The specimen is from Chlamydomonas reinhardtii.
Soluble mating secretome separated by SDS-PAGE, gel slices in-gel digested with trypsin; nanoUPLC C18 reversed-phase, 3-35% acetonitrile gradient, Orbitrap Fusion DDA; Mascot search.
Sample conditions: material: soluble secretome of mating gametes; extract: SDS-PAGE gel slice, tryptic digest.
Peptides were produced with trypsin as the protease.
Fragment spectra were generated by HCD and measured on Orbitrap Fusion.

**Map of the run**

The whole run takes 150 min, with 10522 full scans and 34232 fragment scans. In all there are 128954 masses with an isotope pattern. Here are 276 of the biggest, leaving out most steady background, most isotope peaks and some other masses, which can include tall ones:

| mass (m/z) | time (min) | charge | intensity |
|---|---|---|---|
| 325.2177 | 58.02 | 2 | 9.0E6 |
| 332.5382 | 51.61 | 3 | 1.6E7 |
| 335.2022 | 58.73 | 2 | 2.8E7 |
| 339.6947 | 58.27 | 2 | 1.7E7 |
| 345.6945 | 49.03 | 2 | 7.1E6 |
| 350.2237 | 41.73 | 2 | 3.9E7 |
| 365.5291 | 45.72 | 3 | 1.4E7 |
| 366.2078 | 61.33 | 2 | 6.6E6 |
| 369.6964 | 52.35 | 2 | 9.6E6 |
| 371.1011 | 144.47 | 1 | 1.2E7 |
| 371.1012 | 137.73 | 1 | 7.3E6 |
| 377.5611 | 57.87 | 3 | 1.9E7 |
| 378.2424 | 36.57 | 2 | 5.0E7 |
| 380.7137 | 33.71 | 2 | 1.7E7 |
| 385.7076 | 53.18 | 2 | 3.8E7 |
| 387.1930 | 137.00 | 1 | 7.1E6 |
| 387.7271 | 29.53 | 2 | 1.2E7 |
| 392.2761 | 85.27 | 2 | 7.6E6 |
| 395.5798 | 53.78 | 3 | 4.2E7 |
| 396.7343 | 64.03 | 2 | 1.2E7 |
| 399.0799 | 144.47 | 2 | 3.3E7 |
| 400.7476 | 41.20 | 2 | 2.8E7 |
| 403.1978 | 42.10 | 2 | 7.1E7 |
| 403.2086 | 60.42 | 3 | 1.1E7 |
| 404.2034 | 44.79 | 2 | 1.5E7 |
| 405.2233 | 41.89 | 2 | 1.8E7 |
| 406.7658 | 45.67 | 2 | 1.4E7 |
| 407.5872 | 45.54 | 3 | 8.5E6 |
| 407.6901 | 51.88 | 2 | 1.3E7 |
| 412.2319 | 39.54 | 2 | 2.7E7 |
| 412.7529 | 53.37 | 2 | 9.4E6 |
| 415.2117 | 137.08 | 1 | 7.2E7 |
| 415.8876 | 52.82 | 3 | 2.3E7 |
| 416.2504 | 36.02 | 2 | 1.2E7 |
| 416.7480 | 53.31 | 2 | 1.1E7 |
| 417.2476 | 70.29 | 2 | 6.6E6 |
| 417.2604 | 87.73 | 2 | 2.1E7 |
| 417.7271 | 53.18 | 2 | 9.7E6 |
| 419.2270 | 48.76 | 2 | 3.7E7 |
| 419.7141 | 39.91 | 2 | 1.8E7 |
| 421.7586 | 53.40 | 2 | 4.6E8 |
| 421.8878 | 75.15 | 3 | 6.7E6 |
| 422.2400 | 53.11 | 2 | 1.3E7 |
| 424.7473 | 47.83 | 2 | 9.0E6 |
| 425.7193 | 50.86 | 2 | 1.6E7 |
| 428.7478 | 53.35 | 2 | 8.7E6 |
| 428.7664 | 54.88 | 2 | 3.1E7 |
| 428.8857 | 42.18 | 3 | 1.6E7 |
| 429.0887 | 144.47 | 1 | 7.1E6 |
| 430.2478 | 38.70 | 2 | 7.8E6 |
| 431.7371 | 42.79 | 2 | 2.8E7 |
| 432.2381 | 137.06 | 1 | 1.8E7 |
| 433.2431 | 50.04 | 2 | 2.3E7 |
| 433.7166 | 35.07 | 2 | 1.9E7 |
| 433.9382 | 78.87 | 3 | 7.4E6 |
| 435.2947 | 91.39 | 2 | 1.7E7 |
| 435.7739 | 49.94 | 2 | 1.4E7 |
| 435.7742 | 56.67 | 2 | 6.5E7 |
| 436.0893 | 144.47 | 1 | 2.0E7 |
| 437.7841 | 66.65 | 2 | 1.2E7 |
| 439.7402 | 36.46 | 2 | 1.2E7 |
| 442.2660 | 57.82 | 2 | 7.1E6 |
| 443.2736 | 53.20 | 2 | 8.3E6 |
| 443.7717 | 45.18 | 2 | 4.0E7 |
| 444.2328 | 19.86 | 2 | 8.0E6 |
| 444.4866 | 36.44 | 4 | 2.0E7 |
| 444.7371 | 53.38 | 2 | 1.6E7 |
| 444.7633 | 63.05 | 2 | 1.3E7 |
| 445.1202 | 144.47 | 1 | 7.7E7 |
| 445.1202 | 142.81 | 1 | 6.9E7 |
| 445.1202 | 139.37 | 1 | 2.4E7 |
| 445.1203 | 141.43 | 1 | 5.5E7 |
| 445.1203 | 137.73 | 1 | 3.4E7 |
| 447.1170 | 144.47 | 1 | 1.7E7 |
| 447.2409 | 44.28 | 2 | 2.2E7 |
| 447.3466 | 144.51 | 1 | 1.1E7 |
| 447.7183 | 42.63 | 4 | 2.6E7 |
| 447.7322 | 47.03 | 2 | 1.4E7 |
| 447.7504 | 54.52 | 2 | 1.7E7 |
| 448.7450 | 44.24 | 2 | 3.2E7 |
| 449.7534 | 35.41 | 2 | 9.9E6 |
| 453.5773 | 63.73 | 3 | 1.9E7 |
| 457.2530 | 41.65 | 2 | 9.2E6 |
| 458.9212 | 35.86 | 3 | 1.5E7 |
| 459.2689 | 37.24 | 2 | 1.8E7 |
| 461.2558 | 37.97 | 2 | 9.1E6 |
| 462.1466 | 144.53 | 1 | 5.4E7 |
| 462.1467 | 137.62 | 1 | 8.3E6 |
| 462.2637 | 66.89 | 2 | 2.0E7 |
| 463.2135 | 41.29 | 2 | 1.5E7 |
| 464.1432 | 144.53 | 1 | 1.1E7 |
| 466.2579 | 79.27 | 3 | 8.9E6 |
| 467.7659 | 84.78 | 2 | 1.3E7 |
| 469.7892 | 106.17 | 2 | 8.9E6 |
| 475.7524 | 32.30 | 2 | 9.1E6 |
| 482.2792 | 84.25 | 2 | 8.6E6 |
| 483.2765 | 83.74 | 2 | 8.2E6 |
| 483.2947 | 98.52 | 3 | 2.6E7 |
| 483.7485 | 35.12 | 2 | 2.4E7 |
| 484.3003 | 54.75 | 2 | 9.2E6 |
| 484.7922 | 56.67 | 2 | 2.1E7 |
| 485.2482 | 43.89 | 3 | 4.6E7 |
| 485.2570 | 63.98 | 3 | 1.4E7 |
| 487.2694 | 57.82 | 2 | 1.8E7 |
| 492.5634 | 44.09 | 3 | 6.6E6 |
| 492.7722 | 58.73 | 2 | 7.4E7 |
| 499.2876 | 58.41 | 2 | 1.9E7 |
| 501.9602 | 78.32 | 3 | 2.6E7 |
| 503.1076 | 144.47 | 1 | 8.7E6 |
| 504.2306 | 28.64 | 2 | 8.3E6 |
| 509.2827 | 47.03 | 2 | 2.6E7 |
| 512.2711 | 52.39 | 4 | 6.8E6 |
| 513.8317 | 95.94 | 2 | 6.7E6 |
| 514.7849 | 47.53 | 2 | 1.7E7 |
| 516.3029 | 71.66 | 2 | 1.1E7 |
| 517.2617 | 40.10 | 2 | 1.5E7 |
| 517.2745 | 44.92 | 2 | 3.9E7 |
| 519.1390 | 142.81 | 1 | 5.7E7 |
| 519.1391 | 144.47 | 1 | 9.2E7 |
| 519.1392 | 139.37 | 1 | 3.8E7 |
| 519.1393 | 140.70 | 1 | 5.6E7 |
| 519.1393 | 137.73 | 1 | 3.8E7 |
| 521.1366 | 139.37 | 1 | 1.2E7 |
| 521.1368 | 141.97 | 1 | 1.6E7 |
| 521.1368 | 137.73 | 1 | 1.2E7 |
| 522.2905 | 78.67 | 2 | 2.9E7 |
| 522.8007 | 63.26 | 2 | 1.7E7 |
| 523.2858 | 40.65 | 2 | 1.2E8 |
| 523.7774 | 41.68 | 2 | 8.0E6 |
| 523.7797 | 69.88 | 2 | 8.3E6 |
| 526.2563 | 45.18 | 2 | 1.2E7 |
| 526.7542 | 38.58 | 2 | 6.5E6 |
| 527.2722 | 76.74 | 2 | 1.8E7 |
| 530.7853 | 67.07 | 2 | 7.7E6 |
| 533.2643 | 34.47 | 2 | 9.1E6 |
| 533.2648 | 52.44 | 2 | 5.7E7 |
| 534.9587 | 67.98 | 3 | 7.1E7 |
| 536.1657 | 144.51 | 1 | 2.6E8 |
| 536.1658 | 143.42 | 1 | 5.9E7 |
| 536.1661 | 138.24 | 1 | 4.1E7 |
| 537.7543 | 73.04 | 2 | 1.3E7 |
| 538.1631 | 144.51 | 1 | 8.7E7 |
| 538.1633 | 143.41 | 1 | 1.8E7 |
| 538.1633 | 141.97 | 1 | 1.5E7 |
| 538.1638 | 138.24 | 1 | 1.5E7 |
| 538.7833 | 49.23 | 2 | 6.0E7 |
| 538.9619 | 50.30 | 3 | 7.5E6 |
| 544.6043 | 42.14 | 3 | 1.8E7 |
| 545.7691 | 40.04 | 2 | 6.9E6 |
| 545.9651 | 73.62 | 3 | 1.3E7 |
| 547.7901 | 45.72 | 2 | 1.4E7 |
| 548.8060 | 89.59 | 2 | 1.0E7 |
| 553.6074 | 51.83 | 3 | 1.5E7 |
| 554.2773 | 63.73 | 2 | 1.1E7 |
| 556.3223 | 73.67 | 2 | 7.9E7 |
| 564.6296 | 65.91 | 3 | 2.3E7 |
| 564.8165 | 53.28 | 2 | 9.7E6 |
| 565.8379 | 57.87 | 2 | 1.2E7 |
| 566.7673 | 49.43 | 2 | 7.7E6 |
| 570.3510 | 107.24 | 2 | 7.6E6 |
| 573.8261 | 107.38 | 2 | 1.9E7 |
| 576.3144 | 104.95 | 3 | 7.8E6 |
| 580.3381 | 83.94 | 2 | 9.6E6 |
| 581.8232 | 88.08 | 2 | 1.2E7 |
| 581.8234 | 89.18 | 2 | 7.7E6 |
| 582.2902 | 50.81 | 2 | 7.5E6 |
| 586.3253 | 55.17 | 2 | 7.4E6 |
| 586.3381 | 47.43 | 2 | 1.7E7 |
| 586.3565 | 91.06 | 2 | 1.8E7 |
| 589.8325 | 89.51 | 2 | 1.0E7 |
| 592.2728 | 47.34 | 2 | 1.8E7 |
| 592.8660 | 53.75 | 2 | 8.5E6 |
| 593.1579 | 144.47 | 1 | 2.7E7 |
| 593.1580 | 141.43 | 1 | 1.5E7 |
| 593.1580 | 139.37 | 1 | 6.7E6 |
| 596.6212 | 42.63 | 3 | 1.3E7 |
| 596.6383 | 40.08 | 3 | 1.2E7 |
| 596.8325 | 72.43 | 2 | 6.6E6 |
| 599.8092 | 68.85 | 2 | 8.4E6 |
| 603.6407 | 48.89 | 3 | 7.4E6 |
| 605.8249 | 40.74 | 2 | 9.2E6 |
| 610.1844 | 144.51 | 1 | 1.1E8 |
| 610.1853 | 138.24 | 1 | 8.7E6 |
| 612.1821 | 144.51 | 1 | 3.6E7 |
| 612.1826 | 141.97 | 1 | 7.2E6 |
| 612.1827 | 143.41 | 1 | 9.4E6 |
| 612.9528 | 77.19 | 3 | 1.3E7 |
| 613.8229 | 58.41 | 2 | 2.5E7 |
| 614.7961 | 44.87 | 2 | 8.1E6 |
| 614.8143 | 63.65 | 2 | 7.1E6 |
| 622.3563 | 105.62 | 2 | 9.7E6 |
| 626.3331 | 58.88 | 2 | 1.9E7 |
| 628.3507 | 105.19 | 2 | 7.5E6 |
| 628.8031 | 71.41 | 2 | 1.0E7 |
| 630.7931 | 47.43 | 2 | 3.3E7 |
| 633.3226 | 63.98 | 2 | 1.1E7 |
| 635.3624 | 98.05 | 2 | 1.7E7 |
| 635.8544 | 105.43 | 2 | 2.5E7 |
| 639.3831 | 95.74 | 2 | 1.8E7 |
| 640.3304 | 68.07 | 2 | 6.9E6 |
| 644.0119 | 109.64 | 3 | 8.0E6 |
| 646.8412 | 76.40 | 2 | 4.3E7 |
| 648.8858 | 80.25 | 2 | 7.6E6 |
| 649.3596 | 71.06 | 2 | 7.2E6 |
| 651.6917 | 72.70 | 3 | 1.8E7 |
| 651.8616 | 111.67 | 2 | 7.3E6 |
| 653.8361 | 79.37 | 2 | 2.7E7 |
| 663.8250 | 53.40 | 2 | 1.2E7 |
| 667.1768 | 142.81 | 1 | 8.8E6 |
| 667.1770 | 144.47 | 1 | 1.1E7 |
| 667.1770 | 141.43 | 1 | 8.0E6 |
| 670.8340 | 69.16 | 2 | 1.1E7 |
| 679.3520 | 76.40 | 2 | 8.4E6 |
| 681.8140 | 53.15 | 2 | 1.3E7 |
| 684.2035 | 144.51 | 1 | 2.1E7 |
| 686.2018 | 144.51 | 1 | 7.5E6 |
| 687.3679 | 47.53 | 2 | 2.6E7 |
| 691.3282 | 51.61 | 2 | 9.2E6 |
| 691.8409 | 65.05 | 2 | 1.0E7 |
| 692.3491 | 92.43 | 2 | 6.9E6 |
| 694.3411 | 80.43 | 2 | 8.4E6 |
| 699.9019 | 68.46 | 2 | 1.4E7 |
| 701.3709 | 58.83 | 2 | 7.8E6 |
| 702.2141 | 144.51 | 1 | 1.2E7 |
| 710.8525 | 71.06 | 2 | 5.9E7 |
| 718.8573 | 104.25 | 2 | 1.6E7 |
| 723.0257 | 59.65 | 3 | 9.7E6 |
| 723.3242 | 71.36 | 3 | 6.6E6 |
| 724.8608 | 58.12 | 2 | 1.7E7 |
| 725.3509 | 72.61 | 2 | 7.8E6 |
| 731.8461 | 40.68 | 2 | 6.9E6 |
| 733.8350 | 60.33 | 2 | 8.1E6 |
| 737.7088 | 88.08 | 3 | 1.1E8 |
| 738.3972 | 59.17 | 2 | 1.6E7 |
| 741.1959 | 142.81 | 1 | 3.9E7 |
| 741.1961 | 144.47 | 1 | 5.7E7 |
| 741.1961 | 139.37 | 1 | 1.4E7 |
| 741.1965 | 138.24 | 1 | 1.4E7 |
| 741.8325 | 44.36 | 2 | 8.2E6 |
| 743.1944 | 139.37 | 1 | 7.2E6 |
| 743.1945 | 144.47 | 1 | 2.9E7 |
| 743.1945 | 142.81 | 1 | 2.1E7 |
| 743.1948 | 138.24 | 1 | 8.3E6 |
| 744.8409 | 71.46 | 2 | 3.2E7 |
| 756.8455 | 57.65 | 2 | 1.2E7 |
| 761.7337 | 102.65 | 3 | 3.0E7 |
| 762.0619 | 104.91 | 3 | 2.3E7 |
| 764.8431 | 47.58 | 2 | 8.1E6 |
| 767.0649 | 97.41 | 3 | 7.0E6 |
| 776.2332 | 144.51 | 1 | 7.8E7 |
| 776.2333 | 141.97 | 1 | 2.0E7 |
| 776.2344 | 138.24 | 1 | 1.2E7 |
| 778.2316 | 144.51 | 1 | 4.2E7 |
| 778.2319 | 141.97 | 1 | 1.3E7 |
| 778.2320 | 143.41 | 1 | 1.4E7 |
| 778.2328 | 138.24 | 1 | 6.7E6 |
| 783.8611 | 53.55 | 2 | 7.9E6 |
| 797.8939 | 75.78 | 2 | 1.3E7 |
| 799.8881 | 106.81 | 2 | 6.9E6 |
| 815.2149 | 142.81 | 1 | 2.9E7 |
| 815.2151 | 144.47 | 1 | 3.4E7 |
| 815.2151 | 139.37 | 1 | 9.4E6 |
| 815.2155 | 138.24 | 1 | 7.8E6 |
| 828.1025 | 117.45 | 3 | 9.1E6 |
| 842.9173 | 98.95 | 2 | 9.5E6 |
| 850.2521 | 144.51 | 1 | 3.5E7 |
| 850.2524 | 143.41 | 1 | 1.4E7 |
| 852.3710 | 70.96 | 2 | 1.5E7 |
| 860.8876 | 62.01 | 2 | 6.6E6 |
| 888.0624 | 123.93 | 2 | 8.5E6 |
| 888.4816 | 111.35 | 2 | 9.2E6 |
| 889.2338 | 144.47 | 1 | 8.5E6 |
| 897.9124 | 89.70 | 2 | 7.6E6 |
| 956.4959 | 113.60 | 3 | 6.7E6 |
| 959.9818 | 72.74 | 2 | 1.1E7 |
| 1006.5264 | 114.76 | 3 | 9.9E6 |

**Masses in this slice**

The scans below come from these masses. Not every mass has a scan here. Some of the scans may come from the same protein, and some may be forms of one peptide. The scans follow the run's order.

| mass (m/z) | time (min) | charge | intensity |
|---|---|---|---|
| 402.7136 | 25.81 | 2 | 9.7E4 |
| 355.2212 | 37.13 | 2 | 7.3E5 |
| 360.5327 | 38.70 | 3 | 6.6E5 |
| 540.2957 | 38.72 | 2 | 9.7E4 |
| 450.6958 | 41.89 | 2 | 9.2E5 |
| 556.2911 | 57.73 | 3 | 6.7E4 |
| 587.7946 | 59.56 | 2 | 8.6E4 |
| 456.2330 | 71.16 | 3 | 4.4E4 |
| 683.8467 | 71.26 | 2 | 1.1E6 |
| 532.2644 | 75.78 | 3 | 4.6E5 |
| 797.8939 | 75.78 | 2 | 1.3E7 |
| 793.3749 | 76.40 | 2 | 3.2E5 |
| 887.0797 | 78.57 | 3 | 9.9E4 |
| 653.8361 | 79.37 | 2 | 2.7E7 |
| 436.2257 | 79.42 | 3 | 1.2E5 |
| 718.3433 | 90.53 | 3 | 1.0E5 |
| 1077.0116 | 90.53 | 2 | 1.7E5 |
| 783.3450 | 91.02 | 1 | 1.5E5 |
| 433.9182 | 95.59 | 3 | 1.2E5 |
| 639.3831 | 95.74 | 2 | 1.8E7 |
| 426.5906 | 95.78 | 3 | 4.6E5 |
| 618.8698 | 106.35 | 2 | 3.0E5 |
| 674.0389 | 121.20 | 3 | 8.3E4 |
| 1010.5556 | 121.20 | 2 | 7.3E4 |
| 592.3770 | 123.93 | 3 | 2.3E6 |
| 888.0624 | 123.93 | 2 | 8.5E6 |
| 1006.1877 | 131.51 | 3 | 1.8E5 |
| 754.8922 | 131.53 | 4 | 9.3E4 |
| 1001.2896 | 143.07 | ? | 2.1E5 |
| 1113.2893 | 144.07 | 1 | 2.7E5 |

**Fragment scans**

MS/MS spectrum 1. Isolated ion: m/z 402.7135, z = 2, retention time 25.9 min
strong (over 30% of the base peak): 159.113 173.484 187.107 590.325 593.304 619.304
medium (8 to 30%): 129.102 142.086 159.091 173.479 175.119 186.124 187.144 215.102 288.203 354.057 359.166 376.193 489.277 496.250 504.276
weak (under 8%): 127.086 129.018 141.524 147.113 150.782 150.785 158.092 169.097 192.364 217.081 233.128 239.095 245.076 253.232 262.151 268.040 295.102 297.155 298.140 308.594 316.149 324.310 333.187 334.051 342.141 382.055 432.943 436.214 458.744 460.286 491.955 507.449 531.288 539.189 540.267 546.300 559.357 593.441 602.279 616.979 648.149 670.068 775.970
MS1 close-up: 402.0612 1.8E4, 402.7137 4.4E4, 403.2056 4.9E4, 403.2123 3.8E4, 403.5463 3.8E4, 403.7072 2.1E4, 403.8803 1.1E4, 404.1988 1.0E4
Proposed peptide: DVTINSR [99%]
Protein: Photosystem II stability/assembly factor (CHLRE_06g273700v5, A0A2K3DNI1)
Identified fragments:
  175.119 y1
  262.151 y2
  376.193 y3
  489.277 y4
  590.325 y5
  215.102 b2
  316.149 b3
  158.092 y1-NH3
  359.166 y3-NH3
  298.140 b3-H2O
  187.107 a2

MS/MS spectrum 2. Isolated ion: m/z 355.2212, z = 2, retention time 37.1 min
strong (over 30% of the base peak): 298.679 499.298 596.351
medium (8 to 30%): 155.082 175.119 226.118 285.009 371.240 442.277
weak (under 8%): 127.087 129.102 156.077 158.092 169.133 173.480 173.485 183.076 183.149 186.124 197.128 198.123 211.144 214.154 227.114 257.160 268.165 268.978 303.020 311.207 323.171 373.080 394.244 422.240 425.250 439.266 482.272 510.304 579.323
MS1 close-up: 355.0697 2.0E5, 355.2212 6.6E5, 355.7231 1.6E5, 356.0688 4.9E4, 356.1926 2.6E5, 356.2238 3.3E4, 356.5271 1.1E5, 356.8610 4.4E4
Proposed peptide: LPGAPVR [99%]
Protein: Photosystem II stability/assembly factor (CHLRE_06g273700v5, A0A2K3DNI1)
Identified fragments:
  175.119 y1
  371.240 y3
  442.277 y4
  499.298 y5
  596.351 y6
  298.679 y6^2+
  211.144 b2
  268.165 b3
  158.092 y1-NH3
  257.160 y2-NH3
  425.250 y4-NH3
  482.272 y5-NH3
  579.323 y6-NH3
  183.149 a2
  127.087 int(PG-CO)
  155.082 int(PG)
  169.133 int(PV-CO)
  197.128 int(PV)
  226.118 int(PGA)
  323.171 int(PGAP)
  422.240 int(PGAPV)

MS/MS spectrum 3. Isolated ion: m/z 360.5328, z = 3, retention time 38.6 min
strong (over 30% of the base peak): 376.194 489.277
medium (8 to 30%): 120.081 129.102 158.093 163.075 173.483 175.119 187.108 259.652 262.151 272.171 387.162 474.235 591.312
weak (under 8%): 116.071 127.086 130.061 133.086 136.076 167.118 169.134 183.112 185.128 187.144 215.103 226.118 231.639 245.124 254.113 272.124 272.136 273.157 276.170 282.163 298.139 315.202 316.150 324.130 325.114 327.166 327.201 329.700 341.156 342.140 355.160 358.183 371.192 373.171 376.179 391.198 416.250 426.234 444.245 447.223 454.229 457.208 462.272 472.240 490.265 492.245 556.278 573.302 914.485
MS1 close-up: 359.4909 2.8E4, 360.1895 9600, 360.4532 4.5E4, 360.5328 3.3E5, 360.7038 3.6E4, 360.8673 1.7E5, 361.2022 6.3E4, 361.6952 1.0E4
Relative to scan 1, the neutral mass is about 275.16 Da heavier. The peaks in common include that scan's y1, y2, y3 and y4. Moved by the same mass: that scan's b2 to 490.265 (b4 here), b3 to 591.312 (b5 here).
Proposed peptide: FKDVTINSR [98%]
Protein: Photosystem II stability/assembly factor (CHLRE_06g273700v5, A0A2K3DNI1)
Identified fragments:
  175.119 y1
  262.151 y2
  376.194 y3
  489.277 y4
  276.170 b2
  391.198 b3
  490.265 b4
  591.312 b5
  158.093 y1-NH3
  245.124 y2-NH3
  358.183 y3-H2O
  573.302 b5-H2O
  462.272 a4
  187.108 int(DV-CO)
  215.103 int(DV)
  298.139 int(DVT-H2O)
  316.150 int(DVT)
  444.245 int(KDVT)
  120.081 imm. F

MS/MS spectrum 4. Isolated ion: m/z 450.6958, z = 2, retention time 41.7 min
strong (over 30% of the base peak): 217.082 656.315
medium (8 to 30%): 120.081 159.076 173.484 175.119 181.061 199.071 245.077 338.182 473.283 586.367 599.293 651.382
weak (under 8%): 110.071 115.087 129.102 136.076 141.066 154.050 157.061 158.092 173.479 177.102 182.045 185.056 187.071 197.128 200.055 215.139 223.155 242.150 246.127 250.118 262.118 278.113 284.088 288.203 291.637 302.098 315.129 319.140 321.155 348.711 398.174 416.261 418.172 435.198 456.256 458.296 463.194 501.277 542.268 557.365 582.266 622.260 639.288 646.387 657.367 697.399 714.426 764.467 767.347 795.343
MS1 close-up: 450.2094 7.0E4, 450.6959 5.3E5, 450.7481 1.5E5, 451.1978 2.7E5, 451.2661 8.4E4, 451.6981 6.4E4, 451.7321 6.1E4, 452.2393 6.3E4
Proposed peptide: DEGFNYR [99%]
Protein: Photosystem II stability/assembly factor (CHLRE_06g273700v5, A0A2K3DNI1)
Identified fragments:
  175.119 y1
  338.182 y2
  599.293 y4
  656.315 y5
  245.077 b2
  302.098 b3
  158.092 y1-NH3
  321.155 y2-NH3
  435.198 y3-NH3
  582.266 y4-NH3
  291.637 y4-NH3^2+
  639.288 y5-NH3
  767.347 y6-H2O
  284.088 b3-H2O
  217.082 a2
  250.118 int(NY-CO)
  262.118 int(FN)
  278.113 int(NY)
  319.140 int(GFN)
  120.081 imm. F
  136.076 imm. Y
Further peaks fit a co-eluting peptide: DAQIGQLR (2+), giving b2 187.071, y2 288.203, b3 315.129, y3 416.261, y4 473.283, y5 586.367, y6 714.426

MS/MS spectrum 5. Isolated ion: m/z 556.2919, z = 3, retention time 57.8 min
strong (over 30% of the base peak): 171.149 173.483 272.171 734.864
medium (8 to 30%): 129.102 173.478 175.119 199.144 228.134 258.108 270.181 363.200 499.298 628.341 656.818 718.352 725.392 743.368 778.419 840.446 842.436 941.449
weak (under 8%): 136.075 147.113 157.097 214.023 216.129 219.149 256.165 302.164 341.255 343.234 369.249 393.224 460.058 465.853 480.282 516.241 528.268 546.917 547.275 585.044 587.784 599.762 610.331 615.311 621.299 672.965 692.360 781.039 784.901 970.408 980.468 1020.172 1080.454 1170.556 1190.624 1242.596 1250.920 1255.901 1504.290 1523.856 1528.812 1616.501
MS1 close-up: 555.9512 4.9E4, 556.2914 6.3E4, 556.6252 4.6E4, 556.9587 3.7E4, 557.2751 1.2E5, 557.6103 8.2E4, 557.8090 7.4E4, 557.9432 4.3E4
Proposed peptide: VVGVAADLSHC[Carbamidomethyl]NTPVK [99%]
Protein: malate dehydrogenase (MDH2, P93106)
Identified fragments:
  147.113 y1
  343.234 y3
  718.352 y6
  528.268 y9^2+
  1170.556 y10
  621.299 y11^2+
  656.818 y12^2+
  734.864 y14^2+
  199.144 b2
  256.165 b3
  129.102 y1-H2O
  171.149 a2
  228.134 int(GVA)
  258.108 int(AAD)

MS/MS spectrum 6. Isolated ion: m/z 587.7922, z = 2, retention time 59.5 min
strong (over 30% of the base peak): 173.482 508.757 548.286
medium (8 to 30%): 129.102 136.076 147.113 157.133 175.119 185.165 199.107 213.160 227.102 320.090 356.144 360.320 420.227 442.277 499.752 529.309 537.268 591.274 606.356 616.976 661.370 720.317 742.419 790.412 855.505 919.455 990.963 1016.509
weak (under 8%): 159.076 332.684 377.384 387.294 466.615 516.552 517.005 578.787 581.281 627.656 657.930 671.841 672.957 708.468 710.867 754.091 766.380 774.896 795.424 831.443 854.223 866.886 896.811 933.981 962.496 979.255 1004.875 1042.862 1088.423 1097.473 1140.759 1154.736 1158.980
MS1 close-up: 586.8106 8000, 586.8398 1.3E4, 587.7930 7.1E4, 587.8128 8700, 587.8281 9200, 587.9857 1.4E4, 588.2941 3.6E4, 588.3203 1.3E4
Proposed peptide: TGPEELGAC[Carbamidomethyl]LK [99%]
Protein: malate dehydrogenase (MDH2, P93106)
Identified fragments:
  147.113 y1
  420.227 y3
  548.286 y5
  661.370 y6
  790.412 y7
  919.455 y8
  1016.509 y9
  508.757 y9^2+
  537.268 y10^2+
  159.076 b2
  129.102 y1-H2O
  499.752 y9-H2O^2+
  578.787 p-H2O^2+
  356.144 int(PEE)

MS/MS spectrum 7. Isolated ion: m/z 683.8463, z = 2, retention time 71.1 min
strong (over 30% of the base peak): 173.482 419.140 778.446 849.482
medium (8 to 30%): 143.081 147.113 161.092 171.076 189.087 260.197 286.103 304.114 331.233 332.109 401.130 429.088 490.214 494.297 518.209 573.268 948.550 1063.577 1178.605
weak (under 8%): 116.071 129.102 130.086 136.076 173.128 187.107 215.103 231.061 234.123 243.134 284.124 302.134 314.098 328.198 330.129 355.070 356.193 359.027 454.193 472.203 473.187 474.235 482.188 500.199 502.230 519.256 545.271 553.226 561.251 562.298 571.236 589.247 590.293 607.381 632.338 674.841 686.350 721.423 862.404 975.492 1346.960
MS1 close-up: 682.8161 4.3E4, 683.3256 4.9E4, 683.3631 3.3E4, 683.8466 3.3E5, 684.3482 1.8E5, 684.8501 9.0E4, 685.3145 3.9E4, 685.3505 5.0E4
Proposed peptide: STDDVAGNLYAIK [99%]
Protein: Photosystem II stability/assembly factor (CHLRE_06g273700v5, A0A2K3DNI1)
Identified fragments:
  147.113 y1
  260.197 y2
  331.233 y3
  494.297 y4
  607.381 y5
  721.423 y6
  778.446 y7
  849.482 y8
  948.550 y9
  1063.577 y10
  1178.605 y11
  189.087 b2
  304.114 b3
  419.140 b4
  518.209 b5
  589.247 b6
  129.102 y1-H2O
  130.086 y1-NH3
  171.076 b2-H2O
  286.103 b3-H2O
  401.130 b4-H2O
  500.199 b5-H2O
  571.236 b6-H2O
  161.092 a2
  490.214 a5
  561.251 a6
  674.841 p-H2O^2+
  187.107 int(DV-CO)
  215.103 int(DV)
  231.061 int(DD)
  314.098 int(TDD-H2O)
  330.129 int(DDV)
  332.109 int(TDD)
  356.193 int(AGNL)
  136.076 imm. Y

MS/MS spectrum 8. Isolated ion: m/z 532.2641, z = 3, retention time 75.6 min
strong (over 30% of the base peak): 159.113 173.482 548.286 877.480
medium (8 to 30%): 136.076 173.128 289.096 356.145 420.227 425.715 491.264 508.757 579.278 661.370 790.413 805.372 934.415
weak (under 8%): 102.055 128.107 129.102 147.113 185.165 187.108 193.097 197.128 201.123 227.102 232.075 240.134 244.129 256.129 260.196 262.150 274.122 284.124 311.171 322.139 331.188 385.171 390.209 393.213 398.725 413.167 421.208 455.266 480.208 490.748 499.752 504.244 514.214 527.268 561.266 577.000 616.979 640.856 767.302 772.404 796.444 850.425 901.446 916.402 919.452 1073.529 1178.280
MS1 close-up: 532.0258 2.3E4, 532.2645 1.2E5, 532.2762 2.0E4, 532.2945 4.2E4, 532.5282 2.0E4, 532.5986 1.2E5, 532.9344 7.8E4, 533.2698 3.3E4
Relative to scan 6, the neutral mass is about 420.20 Da heavier. Shared peaks include that scan's y1, y3, y5, y6, y7, y8 and y9^2+. Moved by the same mass: that scan's b2 to 579.278 (b6 here).
Proposed peptide: VTGYTGPEELGAC[Carbamidomethyl]LK [99%]
Protein: malate dehydrogenase (MDH2, P93106)
Identified fragments:
  147.113 y1
  260.196 y2
  420.227 y3
  491.264 y4
  548.286 y5
  661.370 y6
  331.188 y6^2+
  790.413 y7
  919.452 y8
  508.757 y9^2+
  1073.529 y10
  201.123 b2
  421.208 b4
  579.278 b6
  805.372 b8
  934.415 b9
  129.102 y1-H2O
  772.404 y7-H2O
  901.446 y8-H2O
  499.752 y9-H2O^2+
  240.134 b3-H2O
  504.244 b5-H2O
  561.266 b6-H2O
  916.402 b9-H2O
  173.128 a2
  393.213 a4
  227.102 int(PE)
  232.075 int(AC[Carbamidomethyl])
  256.129 int(TGP)
  274.122 int(C[Carbamidomethyl]L)
  284.124 int(GPE)
  289.096 int(GAC[Carbamidomethyl])
  322.139 int(TGY)
  356.145 int(PEE)
  385.171 int(TGPE)
  413.167 int(GPEE)
  102.055 imm. E
  136.076 imm. Y

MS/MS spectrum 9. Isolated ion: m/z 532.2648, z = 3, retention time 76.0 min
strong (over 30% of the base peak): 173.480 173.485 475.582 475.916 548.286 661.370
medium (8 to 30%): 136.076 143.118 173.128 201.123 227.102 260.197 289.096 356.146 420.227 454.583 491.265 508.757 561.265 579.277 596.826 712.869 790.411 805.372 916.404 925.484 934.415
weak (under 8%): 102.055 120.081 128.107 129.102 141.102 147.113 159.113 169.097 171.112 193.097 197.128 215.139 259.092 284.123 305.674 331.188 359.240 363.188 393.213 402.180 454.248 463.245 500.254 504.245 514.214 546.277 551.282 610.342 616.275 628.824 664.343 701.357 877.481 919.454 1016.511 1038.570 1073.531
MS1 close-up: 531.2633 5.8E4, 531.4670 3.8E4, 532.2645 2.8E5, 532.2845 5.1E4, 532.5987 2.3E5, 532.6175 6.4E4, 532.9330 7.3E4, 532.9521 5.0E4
Same precursor as scan 8 and at about the same time. Shared peaks include that scan's y4, y5, y6, y6^2+, y7, y8, y9^2+ and y10.
Proposed peptide: VTGYTGPEELGAC[Carbamidomethyl]LK [99%]
Protein: malate dehydrogenase (MDH2, P93106)
Identified fragments:
  147.113 y1
  260.197 y2
  420.227 y3
  491.265 y4
  548.286 y5
  661.370 y6
  331.188 y6^2+
  790.411 y7
  919.454 y8
  1016.511 y9
  508.757 y9^2+
  1073.531 y10
  201.123 b2
  579.277 b6
  805.372 b8
  934.415 b9
  129.102 y1-H2O
  504.245 b5-H2O
  561.265 b6-H2O
  916.404 b9-H2O
  173.128 a2
  551.282 a6
  227.102 int(PE)
  259.092 int(EE)
  284.123 int(GPE)
  289.096 int(GAC[Carbamidomethyl])
  356.146 int(PEE)
  402.180 int(LGAC[Carbamidomethyl])
  102.055 imm. E
  136.076 imm. Y
Further peaks fit a co-eluting peptide: GIPAM[Oxidation]ALSLDNHLAR (3+), giving b2 171.112, y3 359.240, y5 610.342, y8 925.484, y9 1038.570

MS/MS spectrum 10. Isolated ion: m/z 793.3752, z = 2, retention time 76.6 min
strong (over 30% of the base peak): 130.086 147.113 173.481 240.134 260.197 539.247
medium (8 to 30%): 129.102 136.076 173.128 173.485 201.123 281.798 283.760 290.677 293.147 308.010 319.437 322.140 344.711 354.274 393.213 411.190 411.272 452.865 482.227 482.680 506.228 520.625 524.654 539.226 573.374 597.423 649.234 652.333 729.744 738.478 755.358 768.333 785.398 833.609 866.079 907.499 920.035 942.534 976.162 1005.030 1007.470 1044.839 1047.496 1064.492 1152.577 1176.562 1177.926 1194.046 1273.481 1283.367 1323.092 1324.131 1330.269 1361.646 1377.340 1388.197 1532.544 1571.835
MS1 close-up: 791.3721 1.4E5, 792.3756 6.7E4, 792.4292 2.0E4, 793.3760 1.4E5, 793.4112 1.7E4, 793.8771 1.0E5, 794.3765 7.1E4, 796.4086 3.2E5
Relative to scan 8, the neutral mass is about 9.03 Da lighter. Recurring here: scan 8's b2, y1 and y2. Shifted by that mass: that scan's y3 to 411.190, y4 to 482.227, y5 to 539.247, y6 to 652.333, y10 to 1064.492.
Proposed peptide: VTGYTGPEELGAC[Trioxidation]LK [90%]
Protein: malate dehydrogenase (MDH2, P93106)
Identified fragments:
  147.113 y1
  260.197 y2
  411.190 y3
  482.227 y4
  539.247 y5
  652.333 y6
  1007.470 y9
  1064.492 y10
  201.123 b2
  1047.496 b10
  129.102 y1-H2O
  130.086 y1-NH3
  240.134 b3-H2O
  173.128 a2
  322.140 int(TGY)
  136.076 imm. Y

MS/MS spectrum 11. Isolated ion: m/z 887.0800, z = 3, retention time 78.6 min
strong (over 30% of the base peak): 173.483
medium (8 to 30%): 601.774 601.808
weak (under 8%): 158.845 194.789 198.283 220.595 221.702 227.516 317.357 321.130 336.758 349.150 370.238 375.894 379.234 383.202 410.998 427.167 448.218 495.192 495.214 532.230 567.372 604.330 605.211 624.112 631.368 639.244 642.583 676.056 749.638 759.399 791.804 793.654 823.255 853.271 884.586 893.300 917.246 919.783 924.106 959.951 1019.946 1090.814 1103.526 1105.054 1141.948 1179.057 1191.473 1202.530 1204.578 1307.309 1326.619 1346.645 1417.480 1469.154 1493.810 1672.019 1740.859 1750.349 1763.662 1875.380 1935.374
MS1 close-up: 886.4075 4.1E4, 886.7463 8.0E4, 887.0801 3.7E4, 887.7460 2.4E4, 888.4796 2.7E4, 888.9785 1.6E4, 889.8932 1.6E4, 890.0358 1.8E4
Proposed peptide: GYQVITLTDC[Carbamidomethyl]C[Carbamidomethyl]AATSQEQQDAAVK as its M+2 isotope [85%]
Protein: Isochorismatase-like domain-containing protein (CHLRE_17g706800v5, A8IRB7)
Identified fragments:
  759.399 y7
  1103.526 y10
  1204.578 y11
  1346.645 y13
  349.150 b3
  448.218 b4

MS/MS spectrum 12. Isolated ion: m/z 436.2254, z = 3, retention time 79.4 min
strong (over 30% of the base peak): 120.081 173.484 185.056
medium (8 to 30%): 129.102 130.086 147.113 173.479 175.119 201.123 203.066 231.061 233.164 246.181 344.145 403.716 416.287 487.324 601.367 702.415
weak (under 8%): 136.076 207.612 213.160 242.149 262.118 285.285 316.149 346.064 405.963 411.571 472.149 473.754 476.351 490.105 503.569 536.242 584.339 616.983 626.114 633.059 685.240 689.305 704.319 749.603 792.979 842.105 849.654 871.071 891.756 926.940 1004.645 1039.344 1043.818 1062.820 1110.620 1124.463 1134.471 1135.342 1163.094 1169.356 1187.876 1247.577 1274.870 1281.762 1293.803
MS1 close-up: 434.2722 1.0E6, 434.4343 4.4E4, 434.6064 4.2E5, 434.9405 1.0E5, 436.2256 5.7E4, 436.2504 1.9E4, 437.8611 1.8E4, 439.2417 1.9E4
Proposed peptide: DDLFNTNAGIVK [99%]
Protein: malate dehydrogenase (MDH2, P93106)
Identified fragments:
  147.113 y1
  246.181 y2
  416.287 y4
  487.324 y5
  601.367 y6
  702.415 y7
  231.061 b2
  344.145 b3
  129.102 y1-H2O
  130.086 y1-NH3
  584.339 y6-NH3
  473.754 y9-NH3^2+
  203.066 a2
  316.149 a3
  242.149 int(AGI)
  120.081 imm. F

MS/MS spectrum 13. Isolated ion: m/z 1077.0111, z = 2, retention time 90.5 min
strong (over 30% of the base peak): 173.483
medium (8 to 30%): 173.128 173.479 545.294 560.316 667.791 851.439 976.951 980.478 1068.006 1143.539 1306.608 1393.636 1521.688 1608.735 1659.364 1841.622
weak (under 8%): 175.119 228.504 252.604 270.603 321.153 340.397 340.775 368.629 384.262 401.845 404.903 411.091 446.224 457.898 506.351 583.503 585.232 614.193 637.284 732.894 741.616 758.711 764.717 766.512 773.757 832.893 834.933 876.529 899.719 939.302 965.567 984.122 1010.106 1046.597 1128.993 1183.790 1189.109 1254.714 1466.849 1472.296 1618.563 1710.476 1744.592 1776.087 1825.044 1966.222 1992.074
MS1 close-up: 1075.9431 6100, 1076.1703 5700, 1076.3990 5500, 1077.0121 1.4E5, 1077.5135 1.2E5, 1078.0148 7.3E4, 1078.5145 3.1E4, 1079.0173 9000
Proposed peptide: TVSSGISGASYYEGSFSNLAR [99%]
Protein: Photosystem II stability/assembly factor (CHLRE_06g273700v5, A0A2K3DNI1)
Identified fragments:
  175.119 y1
  560.316 y5
  851.439 y8
  980.478 y9
  1143.539 y10
  1306.608 y11
  1393.636 y12
  1521.688 y14
  1608.735 y15
  976.951 y19^2+
  545.294 b6
  173.128 a2
  1068.006 p-H2O^2+

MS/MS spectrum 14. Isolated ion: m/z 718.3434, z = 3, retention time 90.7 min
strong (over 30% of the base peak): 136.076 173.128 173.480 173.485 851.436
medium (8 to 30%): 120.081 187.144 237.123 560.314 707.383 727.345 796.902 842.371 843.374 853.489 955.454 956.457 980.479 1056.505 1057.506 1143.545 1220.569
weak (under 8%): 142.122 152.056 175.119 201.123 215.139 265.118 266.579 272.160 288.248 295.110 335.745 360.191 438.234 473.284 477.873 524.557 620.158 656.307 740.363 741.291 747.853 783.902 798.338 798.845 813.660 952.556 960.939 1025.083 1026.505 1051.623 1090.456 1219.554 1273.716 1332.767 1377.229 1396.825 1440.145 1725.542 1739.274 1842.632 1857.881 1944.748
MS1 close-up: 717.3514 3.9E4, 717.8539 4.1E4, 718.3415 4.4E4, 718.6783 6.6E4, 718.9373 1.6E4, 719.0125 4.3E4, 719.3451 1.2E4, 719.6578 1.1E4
Same neutral mass as scan 13, at another charge and at about the same time. The peaks in common include that scan's y1, y5, y8, y9 and y10.
Proposed peptide: TVSSGISGASYYEGSFSNLAR [90%]
Protein: Photosystem II stability/assembly factor (CHLRE_06g273700v5, A0A2K3DNI1)
Identified fragments:
  175.119 y1
  473.284 y4
  560.314 y5
  707.383 y6
  851.436 y8
  980.479 y9
  1143.545 y10
  201.123 b2
  173.128 a2
  120.081 imm. F
  136.076 imm. Y
Further peaks fit a co-eluting peptide: LTYTLDAMSGSFK (2+), giving b2 215.139, y4 438.234, y6 656.307, y7 727.345, y8 842.371, y9 955.454, y10 1056.505

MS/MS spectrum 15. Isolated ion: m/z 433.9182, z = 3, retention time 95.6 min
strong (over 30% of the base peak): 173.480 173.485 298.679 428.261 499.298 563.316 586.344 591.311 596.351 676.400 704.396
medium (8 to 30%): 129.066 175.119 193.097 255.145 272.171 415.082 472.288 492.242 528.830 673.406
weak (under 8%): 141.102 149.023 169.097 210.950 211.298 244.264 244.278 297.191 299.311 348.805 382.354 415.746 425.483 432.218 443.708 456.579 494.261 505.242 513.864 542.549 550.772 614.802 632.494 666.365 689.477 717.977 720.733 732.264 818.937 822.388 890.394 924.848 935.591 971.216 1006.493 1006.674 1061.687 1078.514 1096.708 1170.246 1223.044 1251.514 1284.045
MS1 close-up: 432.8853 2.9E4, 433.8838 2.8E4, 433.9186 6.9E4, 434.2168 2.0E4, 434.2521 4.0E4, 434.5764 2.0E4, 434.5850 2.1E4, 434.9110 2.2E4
Proposed peptide: no peptide assigned

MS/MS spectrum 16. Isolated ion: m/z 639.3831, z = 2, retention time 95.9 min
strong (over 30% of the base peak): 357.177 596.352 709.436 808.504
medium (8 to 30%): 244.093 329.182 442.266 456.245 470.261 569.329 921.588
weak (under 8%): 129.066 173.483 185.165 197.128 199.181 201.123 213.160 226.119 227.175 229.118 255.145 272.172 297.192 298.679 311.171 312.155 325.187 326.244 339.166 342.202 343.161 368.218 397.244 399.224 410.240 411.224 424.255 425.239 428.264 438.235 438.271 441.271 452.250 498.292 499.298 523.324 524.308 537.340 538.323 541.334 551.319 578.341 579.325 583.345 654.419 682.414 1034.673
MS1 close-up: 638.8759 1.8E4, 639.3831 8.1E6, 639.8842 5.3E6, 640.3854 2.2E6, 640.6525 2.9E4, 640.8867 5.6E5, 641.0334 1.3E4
Proposed peptide: GADLIVIPAGVPR [99%]
Protein: malate dehydrogenase (MDH2, P93106)
Identified fragments:
  272.172 y2
  428.264 y4
  499.298 y5
  596.352 y6
  298.679 y6^2+
  709.436 y7
  808.504 y8
  921.588 y9
  1034.673 y10
  129.066 b2
  244.093 b3
  357.177 b4
  470.261 b5
  569.329 b6
  682.414 b7
  255.145 y2-NH3
  579.325 y6-NH3
  339.166 b4-H2O
  452.250 b5-H2O
  551.319 b6-H2O
  329.182 a4
  442.266 a5
  541.334 a6
  654.419 a7
  185.165 int(IV-CO)
  197.128 int(VP)
  199.181 int(LI-CO)
  201.123 int(DL-CO)
  213.160 int(IV)
  226.119 int(PAG)
  227.175 int(LI)
  229.118 int(DL)
  325.187 int(PAGV)
  326.244 int(LIV)
  342.202 int(DLI)
  441.271 int(DLIV)

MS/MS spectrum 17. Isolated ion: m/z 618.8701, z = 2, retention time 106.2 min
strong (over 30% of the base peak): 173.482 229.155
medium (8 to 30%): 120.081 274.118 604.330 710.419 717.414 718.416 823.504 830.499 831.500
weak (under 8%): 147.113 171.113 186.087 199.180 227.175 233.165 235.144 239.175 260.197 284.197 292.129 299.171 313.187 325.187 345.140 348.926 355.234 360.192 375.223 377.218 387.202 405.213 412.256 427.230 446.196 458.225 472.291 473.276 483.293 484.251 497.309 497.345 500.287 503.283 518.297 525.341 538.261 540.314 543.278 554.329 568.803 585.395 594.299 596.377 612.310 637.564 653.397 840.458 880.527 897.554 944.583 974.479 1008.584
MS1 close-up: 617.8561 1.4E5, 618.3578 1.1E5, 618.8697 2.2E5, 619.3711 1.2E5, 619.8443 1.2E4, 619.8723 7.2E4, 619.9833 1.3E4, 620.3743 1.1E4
Proposed peptide: VALLGAAGGIGQPL [99%]
Protein: malate dehydrogenase (MDH2, P93106)
Identified fragments:
  229.155 y2
  840.458 y10
  171.113 b2
  284.197 b3
  525.341 b6
  596.377 b7
  653.397 b8
  710.419 b9
  823.504 b10
  880.527 b11
  1008.584 b12
  497.345 a6
  186.087 int(AGG)
  299.171 int(IGQ)
  313.187 int(LGAA)
  355.234 int(ALLG)

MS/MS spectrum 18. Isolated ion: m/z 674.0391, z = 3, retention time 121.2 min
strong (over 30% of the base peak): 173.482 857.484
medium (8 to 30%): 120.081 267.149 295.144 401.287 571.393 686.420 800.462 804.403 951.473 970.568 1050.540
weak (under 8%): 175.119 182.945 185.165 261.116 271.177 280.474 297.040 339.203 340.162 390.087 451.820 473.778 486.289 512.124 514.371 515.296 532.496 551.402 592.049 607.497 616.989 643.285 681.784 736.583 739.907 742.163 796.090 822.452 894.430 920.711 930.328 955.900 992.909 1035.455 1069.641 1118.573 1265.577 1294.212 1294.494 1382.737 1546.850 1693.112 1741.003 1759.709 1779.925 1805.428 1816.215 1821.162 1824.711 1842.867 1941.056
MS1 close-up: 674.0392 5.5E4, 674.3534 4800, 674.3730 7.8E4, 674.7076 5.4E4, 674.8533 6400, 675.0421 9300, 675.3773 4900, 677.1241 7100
Proposed peptide: FFNPQLGFVLGNDGILLR [99%]
Protein: Photosystem II stability/assembly factor (CHLRE_06g273700v5, A0A2K3DNI1)
Identified fragments:
  175.119 y1
  401.287 y3
  514.371 y4
  571.393 y5
  686.420 y6
  800.462 y7
  857.484 y8
  970.568 y9
  1069.641 y10
  295.144 b2
  804.403 b7
  951.473 b8
  1050.540 b9
  271.177 y2-NH3
  267.149 a2
  339.203 int(PQL)
  340.162 int(NPQ)
  120.081 imm. F

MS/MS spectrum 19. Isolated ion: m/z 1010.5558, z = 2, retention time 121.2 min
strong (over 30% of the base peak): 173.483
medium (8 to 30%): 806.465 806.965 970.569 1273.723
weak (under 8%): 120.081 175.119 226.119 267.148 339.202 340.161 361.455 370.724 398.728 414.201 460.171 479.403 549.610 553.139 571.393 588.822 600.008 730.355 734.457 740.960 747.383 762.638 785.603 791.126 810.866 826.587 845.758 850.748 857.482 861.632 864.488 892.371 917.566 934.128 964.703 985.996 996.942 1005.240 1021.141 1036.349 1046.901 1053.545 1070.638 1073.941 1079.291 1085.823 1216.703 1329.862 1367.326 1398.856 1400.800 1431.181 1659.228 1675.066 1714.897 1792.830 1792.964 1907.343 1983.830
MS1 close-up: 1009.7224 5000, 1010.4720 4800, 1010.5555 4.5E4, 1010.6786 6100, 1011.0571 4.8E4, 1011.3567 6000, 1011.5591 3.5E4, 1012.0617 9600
Same neutral mass as scan 18, in a different charge state and at about the same time. The peaks in common include that scan's y1, y5, y8 and y9.
Proposed peptide: FFNPQLGFVLGNDGILLR [90%]
Protein: Photosystem II stability/assembly factor (CHLRE_06g273700v5, A0A2K3DNI1)
Identified fragments:
  175.119 y1
  571.393 y5
  857.482 y8
  970.569 y9
  1216.703 y11
  1273.723 y12
  806.465 y15^2+
  747.383 b6
  730.355 b6-NH3
  1714.897 b16-H2O
  267.148 a2
  120.081 imm. F
  806.965 y15^2+ isotope

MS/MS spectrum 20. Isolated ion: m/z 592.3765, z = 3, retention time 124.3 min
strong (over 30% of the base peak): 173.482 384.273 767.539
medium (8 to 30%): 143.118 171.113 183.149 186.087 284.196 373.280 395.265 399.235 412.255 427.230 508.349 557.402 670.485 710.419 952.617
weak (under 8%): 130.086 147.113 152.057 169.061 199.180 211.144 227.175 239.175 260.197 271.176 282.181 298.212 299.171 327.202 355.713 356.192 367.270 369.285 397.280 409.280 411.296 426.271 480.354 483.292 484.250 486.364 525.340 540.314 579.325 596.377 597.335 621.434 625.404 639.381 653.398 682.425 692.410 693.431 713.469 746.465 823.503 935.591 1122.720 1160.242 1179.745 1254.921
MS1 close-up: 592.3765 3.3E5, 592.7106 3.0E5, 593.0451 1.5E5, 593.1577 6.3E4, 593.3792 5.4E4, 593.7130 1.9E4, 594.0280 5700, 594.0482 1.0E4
Relative to scan 17, this peptide measures about 538.38 Da heavier. Shared peaks include that scan's b2, b3, b6, b7, b8, b9 and b10. Shifted by that mass: that scan's y2 to 767.539 (y7 here).
Proposed peptide: VALLGAAGGIGQPLALLLK [99%]
Protein: malate dehydrogenase (MDH2, P93106)
Identified fragments:
  147.113 y1
  260.197 y2
  373.280 y3
  486.364 y4
  557.402 y5
  670.485 y6
  767.539 y7
  384.273 y7^2+
  952.617 y9
  1122.720 y11
  1179.745 y12
  746.465 y16^2+
  171.113 b2
  284.196 b3
  397.280 b4
  525.340 b6
  596.377 b7
  653.398 b8
  710.419 b9
  823.503 b10
  130.086 y1-NH3
  935.591 y9-NH3
  692.410 b9-H2O
  143.118 a2
  369.285 a4
  625.404 a8
  682.425 a9
  183.149 int(PL-CO)
  186.087 int(GQ)
  199.180 int(LL-CO)
  211.144 int(PL)
  227.175 int(LL)
  282.181 int(PLA)
  298.212 int(ALL)
  299.171 int(IGQ)
  356.192 int(GIGQ)
  395.265 int(PLAL)
  411.296 int(LALL)
  508.349 int(PLALL)
  621.434 int(PLALLL)

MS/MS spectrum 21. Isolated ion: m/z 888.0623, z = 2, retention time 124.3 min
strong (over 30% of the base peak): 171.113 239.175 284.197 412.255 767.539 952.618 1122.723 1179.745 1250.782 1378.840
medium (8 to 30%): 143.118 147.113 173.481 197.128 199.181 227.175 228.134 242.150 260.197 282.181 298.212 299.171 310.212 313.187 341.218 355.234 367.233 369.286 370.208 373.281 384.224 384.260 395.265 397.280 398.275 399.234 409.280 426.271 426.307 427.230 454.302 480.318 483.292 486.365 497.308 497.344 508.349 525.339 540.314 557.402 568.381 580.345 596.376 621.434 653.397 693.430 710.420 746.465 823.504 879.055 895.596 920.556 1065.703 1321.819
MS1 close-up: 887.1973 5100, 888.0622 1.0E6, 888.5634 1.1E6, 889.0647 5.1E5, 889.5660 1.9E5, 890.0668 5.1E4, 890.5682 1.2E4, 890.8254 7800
Same neutral mass as scan 20, at another charge and at about the same time. Recurring here: that scan's y3, y4, y5, y7, y9, y11, y12 and y16^2+.
Proposed peptide: VALLGAAGGIGQPLALLLK [99%]
Protein: malate dehydrogenase (MDH2, P93106)
Identified fragments:
  147.113 y1
  260.197 y2
  373.281 y3
  486.365 y4
  557.402 y5
  767.539 y7
  895.596 y8
  952.618 y9
  1065.703 y10
  1122.723 y11
  1179.745 y12
  1250.782 y13
  1321.819 y14
  1378.840 y15
  746.465 y16^2+
  171.113 b2
  284.197 b3
  397.280 b4
  454.302 b5
  525.339 b6
  596.376 b7
  653.397 b8
  710.420 b9
  823.504 b10
  143.118 a2
  369.286 a4
  426.307 a5
  497.344 a6
  568.381 a7
  879.055 p-H2O^2+
  199.181 int(LL-CO)
  227.175 int(LL)
  228.134 int(GGI)
  242.150 int(LGA)
  282.181 int(PLA)
  298.212 int(ALL)
  299.171 int(IGQ)
  313.187 int(LGAA)
  355.234 int(ALLG)
  395.265 int(PLAL)
  508.349 int(PLALL)
  621.434 int(PLALLL)

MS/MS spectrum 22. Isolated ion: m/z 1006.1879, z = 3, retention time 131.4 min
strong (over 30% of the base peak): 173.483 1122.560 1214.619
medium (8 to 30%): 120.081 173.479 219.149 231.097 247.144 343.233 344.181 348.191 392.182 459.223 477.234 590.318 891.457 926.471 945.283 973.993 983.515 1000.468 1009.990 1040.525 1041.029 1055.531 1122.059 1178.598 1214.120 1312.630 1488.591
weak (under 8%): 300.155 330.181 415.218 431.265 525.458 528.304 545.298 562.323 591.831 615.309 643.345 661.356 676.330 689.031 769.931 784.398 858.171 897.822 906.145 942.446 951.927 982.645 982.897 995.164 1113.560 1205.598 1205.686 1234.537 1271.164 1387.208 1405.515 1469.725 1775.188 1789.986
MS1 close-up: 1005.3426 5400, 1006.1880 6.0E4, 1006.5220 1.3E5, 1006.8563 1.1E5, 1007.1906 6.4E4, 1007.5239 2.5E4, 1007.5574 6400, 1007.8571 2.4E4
Proposed peptide: FVTELALYDIANVVGVAADLSHC[Carbamidomethyl]NTPVK [90%]
Protein: malate dehydrogenase (MDH2, P93106)
Identified fragments:
  343.233 y3
  942.446 y8
  1055.531 y9
  1312.630 y12
  784.398 y15^2+
  926.471 y18^2+
  1040.525 y20^2+
  1122.059 y21^2+
  1178.598 y22^2+
  1214.120 y23^2+
  247.144 b2
  348.191 b3
  477.234 b4
  590.318 b5
  661.356 b6
  1205.598 y23-NH3^2+
  330.181 b3-H2O
  459.223 b4-H2O
  643.345 b6-H2O
  219.149 a2
  562.323 a5
  300.155 int(DIA)
  344.181 int(TEL)
  392.182 int(LYD)
  415.218 int(TELA)
  120.081 imm. F
  1041.029 y20^2+ isotope
  1214.619 y23^2+ isotope

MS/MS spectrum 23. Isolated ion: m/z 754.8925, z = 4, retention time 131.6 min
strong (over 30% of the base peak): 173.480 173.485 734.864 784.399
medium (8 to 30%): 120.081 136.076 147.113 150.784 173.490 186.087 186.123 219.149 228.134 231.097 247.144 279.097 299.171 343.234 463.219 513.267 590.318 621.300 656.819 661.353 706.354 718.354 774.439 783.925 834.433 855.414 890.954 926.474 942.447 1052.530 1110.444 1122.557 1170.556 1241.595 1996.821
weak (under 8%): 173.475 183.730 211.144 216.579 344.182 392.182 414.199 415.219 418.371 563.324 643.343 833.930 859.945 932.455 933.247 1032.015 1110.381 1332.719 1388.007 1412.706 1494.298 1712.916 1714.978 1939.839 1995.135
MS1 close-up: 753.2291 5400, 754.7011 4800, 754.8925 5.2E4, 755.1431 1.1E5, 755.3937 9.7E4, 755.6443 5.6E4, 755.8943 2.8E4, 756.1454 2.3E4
The same neutral mass as scan 22, in a different charge state and at about the same time. Recurring here: scan 22's b2, b5, b6, y3, y8, y15^2+ and y18^2+.
Proposed peptide: FVTELALYDIANVVGVAADLSHC[Carbamidomethyl]NTPVK [99%]
Protein: malate dehydrogenase (MDH2, P93106)
Identified fragments:
  147.113 y1
  343.234 y3
  718.354 y6
  855.414 y7
  942.447 y8
  1170.556 y10
  1241.595 y11
  621.300 y11^2+
  656.819 y12^2+
  706.354 y13^2+
  734.864 y14^2+
  784.399 y15^2+
  833.930 y16^2+
  890.954 y17^2+
  926.474 y18^2+
  247.144 b2
  590.318 b5
  661.353 b6
  774.439 b7
  1052.530 b9
  1032.015 y20-NH3^2+
  643.343 b6-H2O
  219.149 a2
  186.087 int(AN)
  228.134 int(GVA)
  231.097 int(TE)
  279.097 int(YD)
  299.171 int(IAN)
  344.182 int(TEL)
  392.182 int(LYD)
  414.199 int(DIAN)
  415.219 int(TELA)
  463.219 int(ALYD)
  120.081 imm. F
  136.076 imm. Y
  834.433 y16^2+ isotope

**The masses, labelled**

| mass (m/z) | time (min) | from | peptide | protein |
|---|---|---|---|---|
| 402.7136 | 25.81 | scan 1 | DVTINSR | Photosystem II stability/assembly factor (A0A2K3DNI1) |
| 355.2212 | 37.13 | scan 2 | LPGAPVR | Photosystem II stability/assembly factor (A0A2K3DNI1) |
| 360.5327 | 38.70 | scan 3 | FKDVTINSR | Photosystem II stability/assembly factor (A0A2K3DNI1) |
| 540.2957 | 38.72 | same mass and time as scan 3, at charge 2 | FKDVTINSR | Photosystem II stability/assembly factor (A0A2K3DNI1) |
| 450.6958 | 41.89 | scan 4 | DEGFNYR | Photosystem II stability/assembly factor (A0A2K3DNI1) |
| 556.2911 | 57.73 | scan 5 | VVGVAADLSHC[Carbamidomethyl]NTPVK | MDH2 |
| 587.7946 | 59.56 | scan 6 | TGPEELGAC[Carbamidomethyl]LK | MDH2 |
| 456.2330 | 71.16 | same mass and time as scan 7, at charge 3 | STDDVAGNLYAIK | Photosystem II stability/assembly factor (A0A2K3DNI1) |
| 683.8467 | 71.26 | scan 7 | STDDVAGNLYAIK | Photosystem II stability/assembly factor (A0A2K3DNI1) |
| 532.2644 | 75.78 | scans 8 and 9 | VTGYTGPEELGAC[Carbamidomethyl]LK | MDH2 |
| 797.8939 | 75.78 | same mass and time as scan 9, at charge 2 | VTGYTGPEELGAC[Carbamidomethyl]LK | MDH2 |
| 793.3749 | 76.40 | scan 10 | VTGYTGPEELGAC[Trioxidation]LK | MDH2 |
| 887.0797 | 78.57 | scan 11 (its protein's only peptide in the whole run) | GYQVITLTDC[Carbamidomethyl]C[Carbamidomethyl]AATSQEQQDAAVK as its M+2 isotope | Isochorismatase-like domain-containing protein (A8IRB7) (rests on one peptide) |
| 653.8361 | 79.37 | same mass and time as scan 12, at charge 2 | DDLFNTNAGIVK | MDH2 |
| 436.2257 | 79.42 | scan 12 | DDLFNTNAGIVK | MDH2 |
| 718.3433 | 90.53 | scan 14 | TVSSGISGASYYEGSFSNLAR | Photosystem II stability/assembly factor (A0A2K3DNI1) |
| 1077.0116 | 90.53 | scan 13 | TVSSGISGASYYEGSFSNLAR | Photosystem II stability/assembly factor (A0A2K3DNI1) |
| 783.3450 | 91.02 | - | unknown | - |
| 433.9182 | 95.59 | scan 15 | unknown | - |
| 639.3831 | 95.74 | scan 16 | GADLIVIPAGVPR | MDH2 |
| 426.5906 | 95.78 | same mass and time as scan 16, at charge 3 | GADLIVIPAGVPR | MDH2 |
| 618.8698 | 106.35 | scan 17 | VALLGAAGGIGQPL | MDH2 |
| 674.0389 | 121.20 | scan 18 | FFNPQLGFVLGNDGILLR | Photosystem II stability/assembly factor (A0A2K3DNI1) |
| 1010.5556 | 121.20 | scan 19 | FFNPQLGFVLGNDGILLR | Photosystem II stability/assembly factor (A0A2K3DNI1) |
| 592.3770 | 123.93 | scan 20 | VALLGAAGGIGQPLALLLK | MDH2 |
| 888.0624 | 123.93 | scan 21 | VALLGAAGGIGQPLALLLK | MDH2 |
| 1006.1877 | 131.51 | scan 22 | FVTELALYDIANVVGVAADLSHC[Carbamidomethyl]NTPVK | MDH2 |
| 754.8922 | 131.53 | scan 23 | FVTELALYDIANVVGVAADLSHC[Carbamidomethyl]NTPVK | MDH2 |
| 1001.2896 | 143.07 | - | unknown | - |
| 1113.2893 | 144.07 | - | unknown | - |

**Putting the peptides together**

- Scans 1, 2, 3, 4, 7, 13, 14, 18 and 19: 7 peptides of Photosystem II stability/assembly factor (CHLRE_06g273700v5, A0A2K3DNI1). These scans cover residues 134-140, 179-185, 230-250, 320-328 and 367-397 of its 403 residues.
- Scans 5, 6, 8, 9, 10, 12, 16, 17, 20, 21, 22 and 23: 8 peptides of malate dehydrogenase (MDH2, P93106). These scans cover residues 39-57, 61-116 and 123-134 of its 355 residues.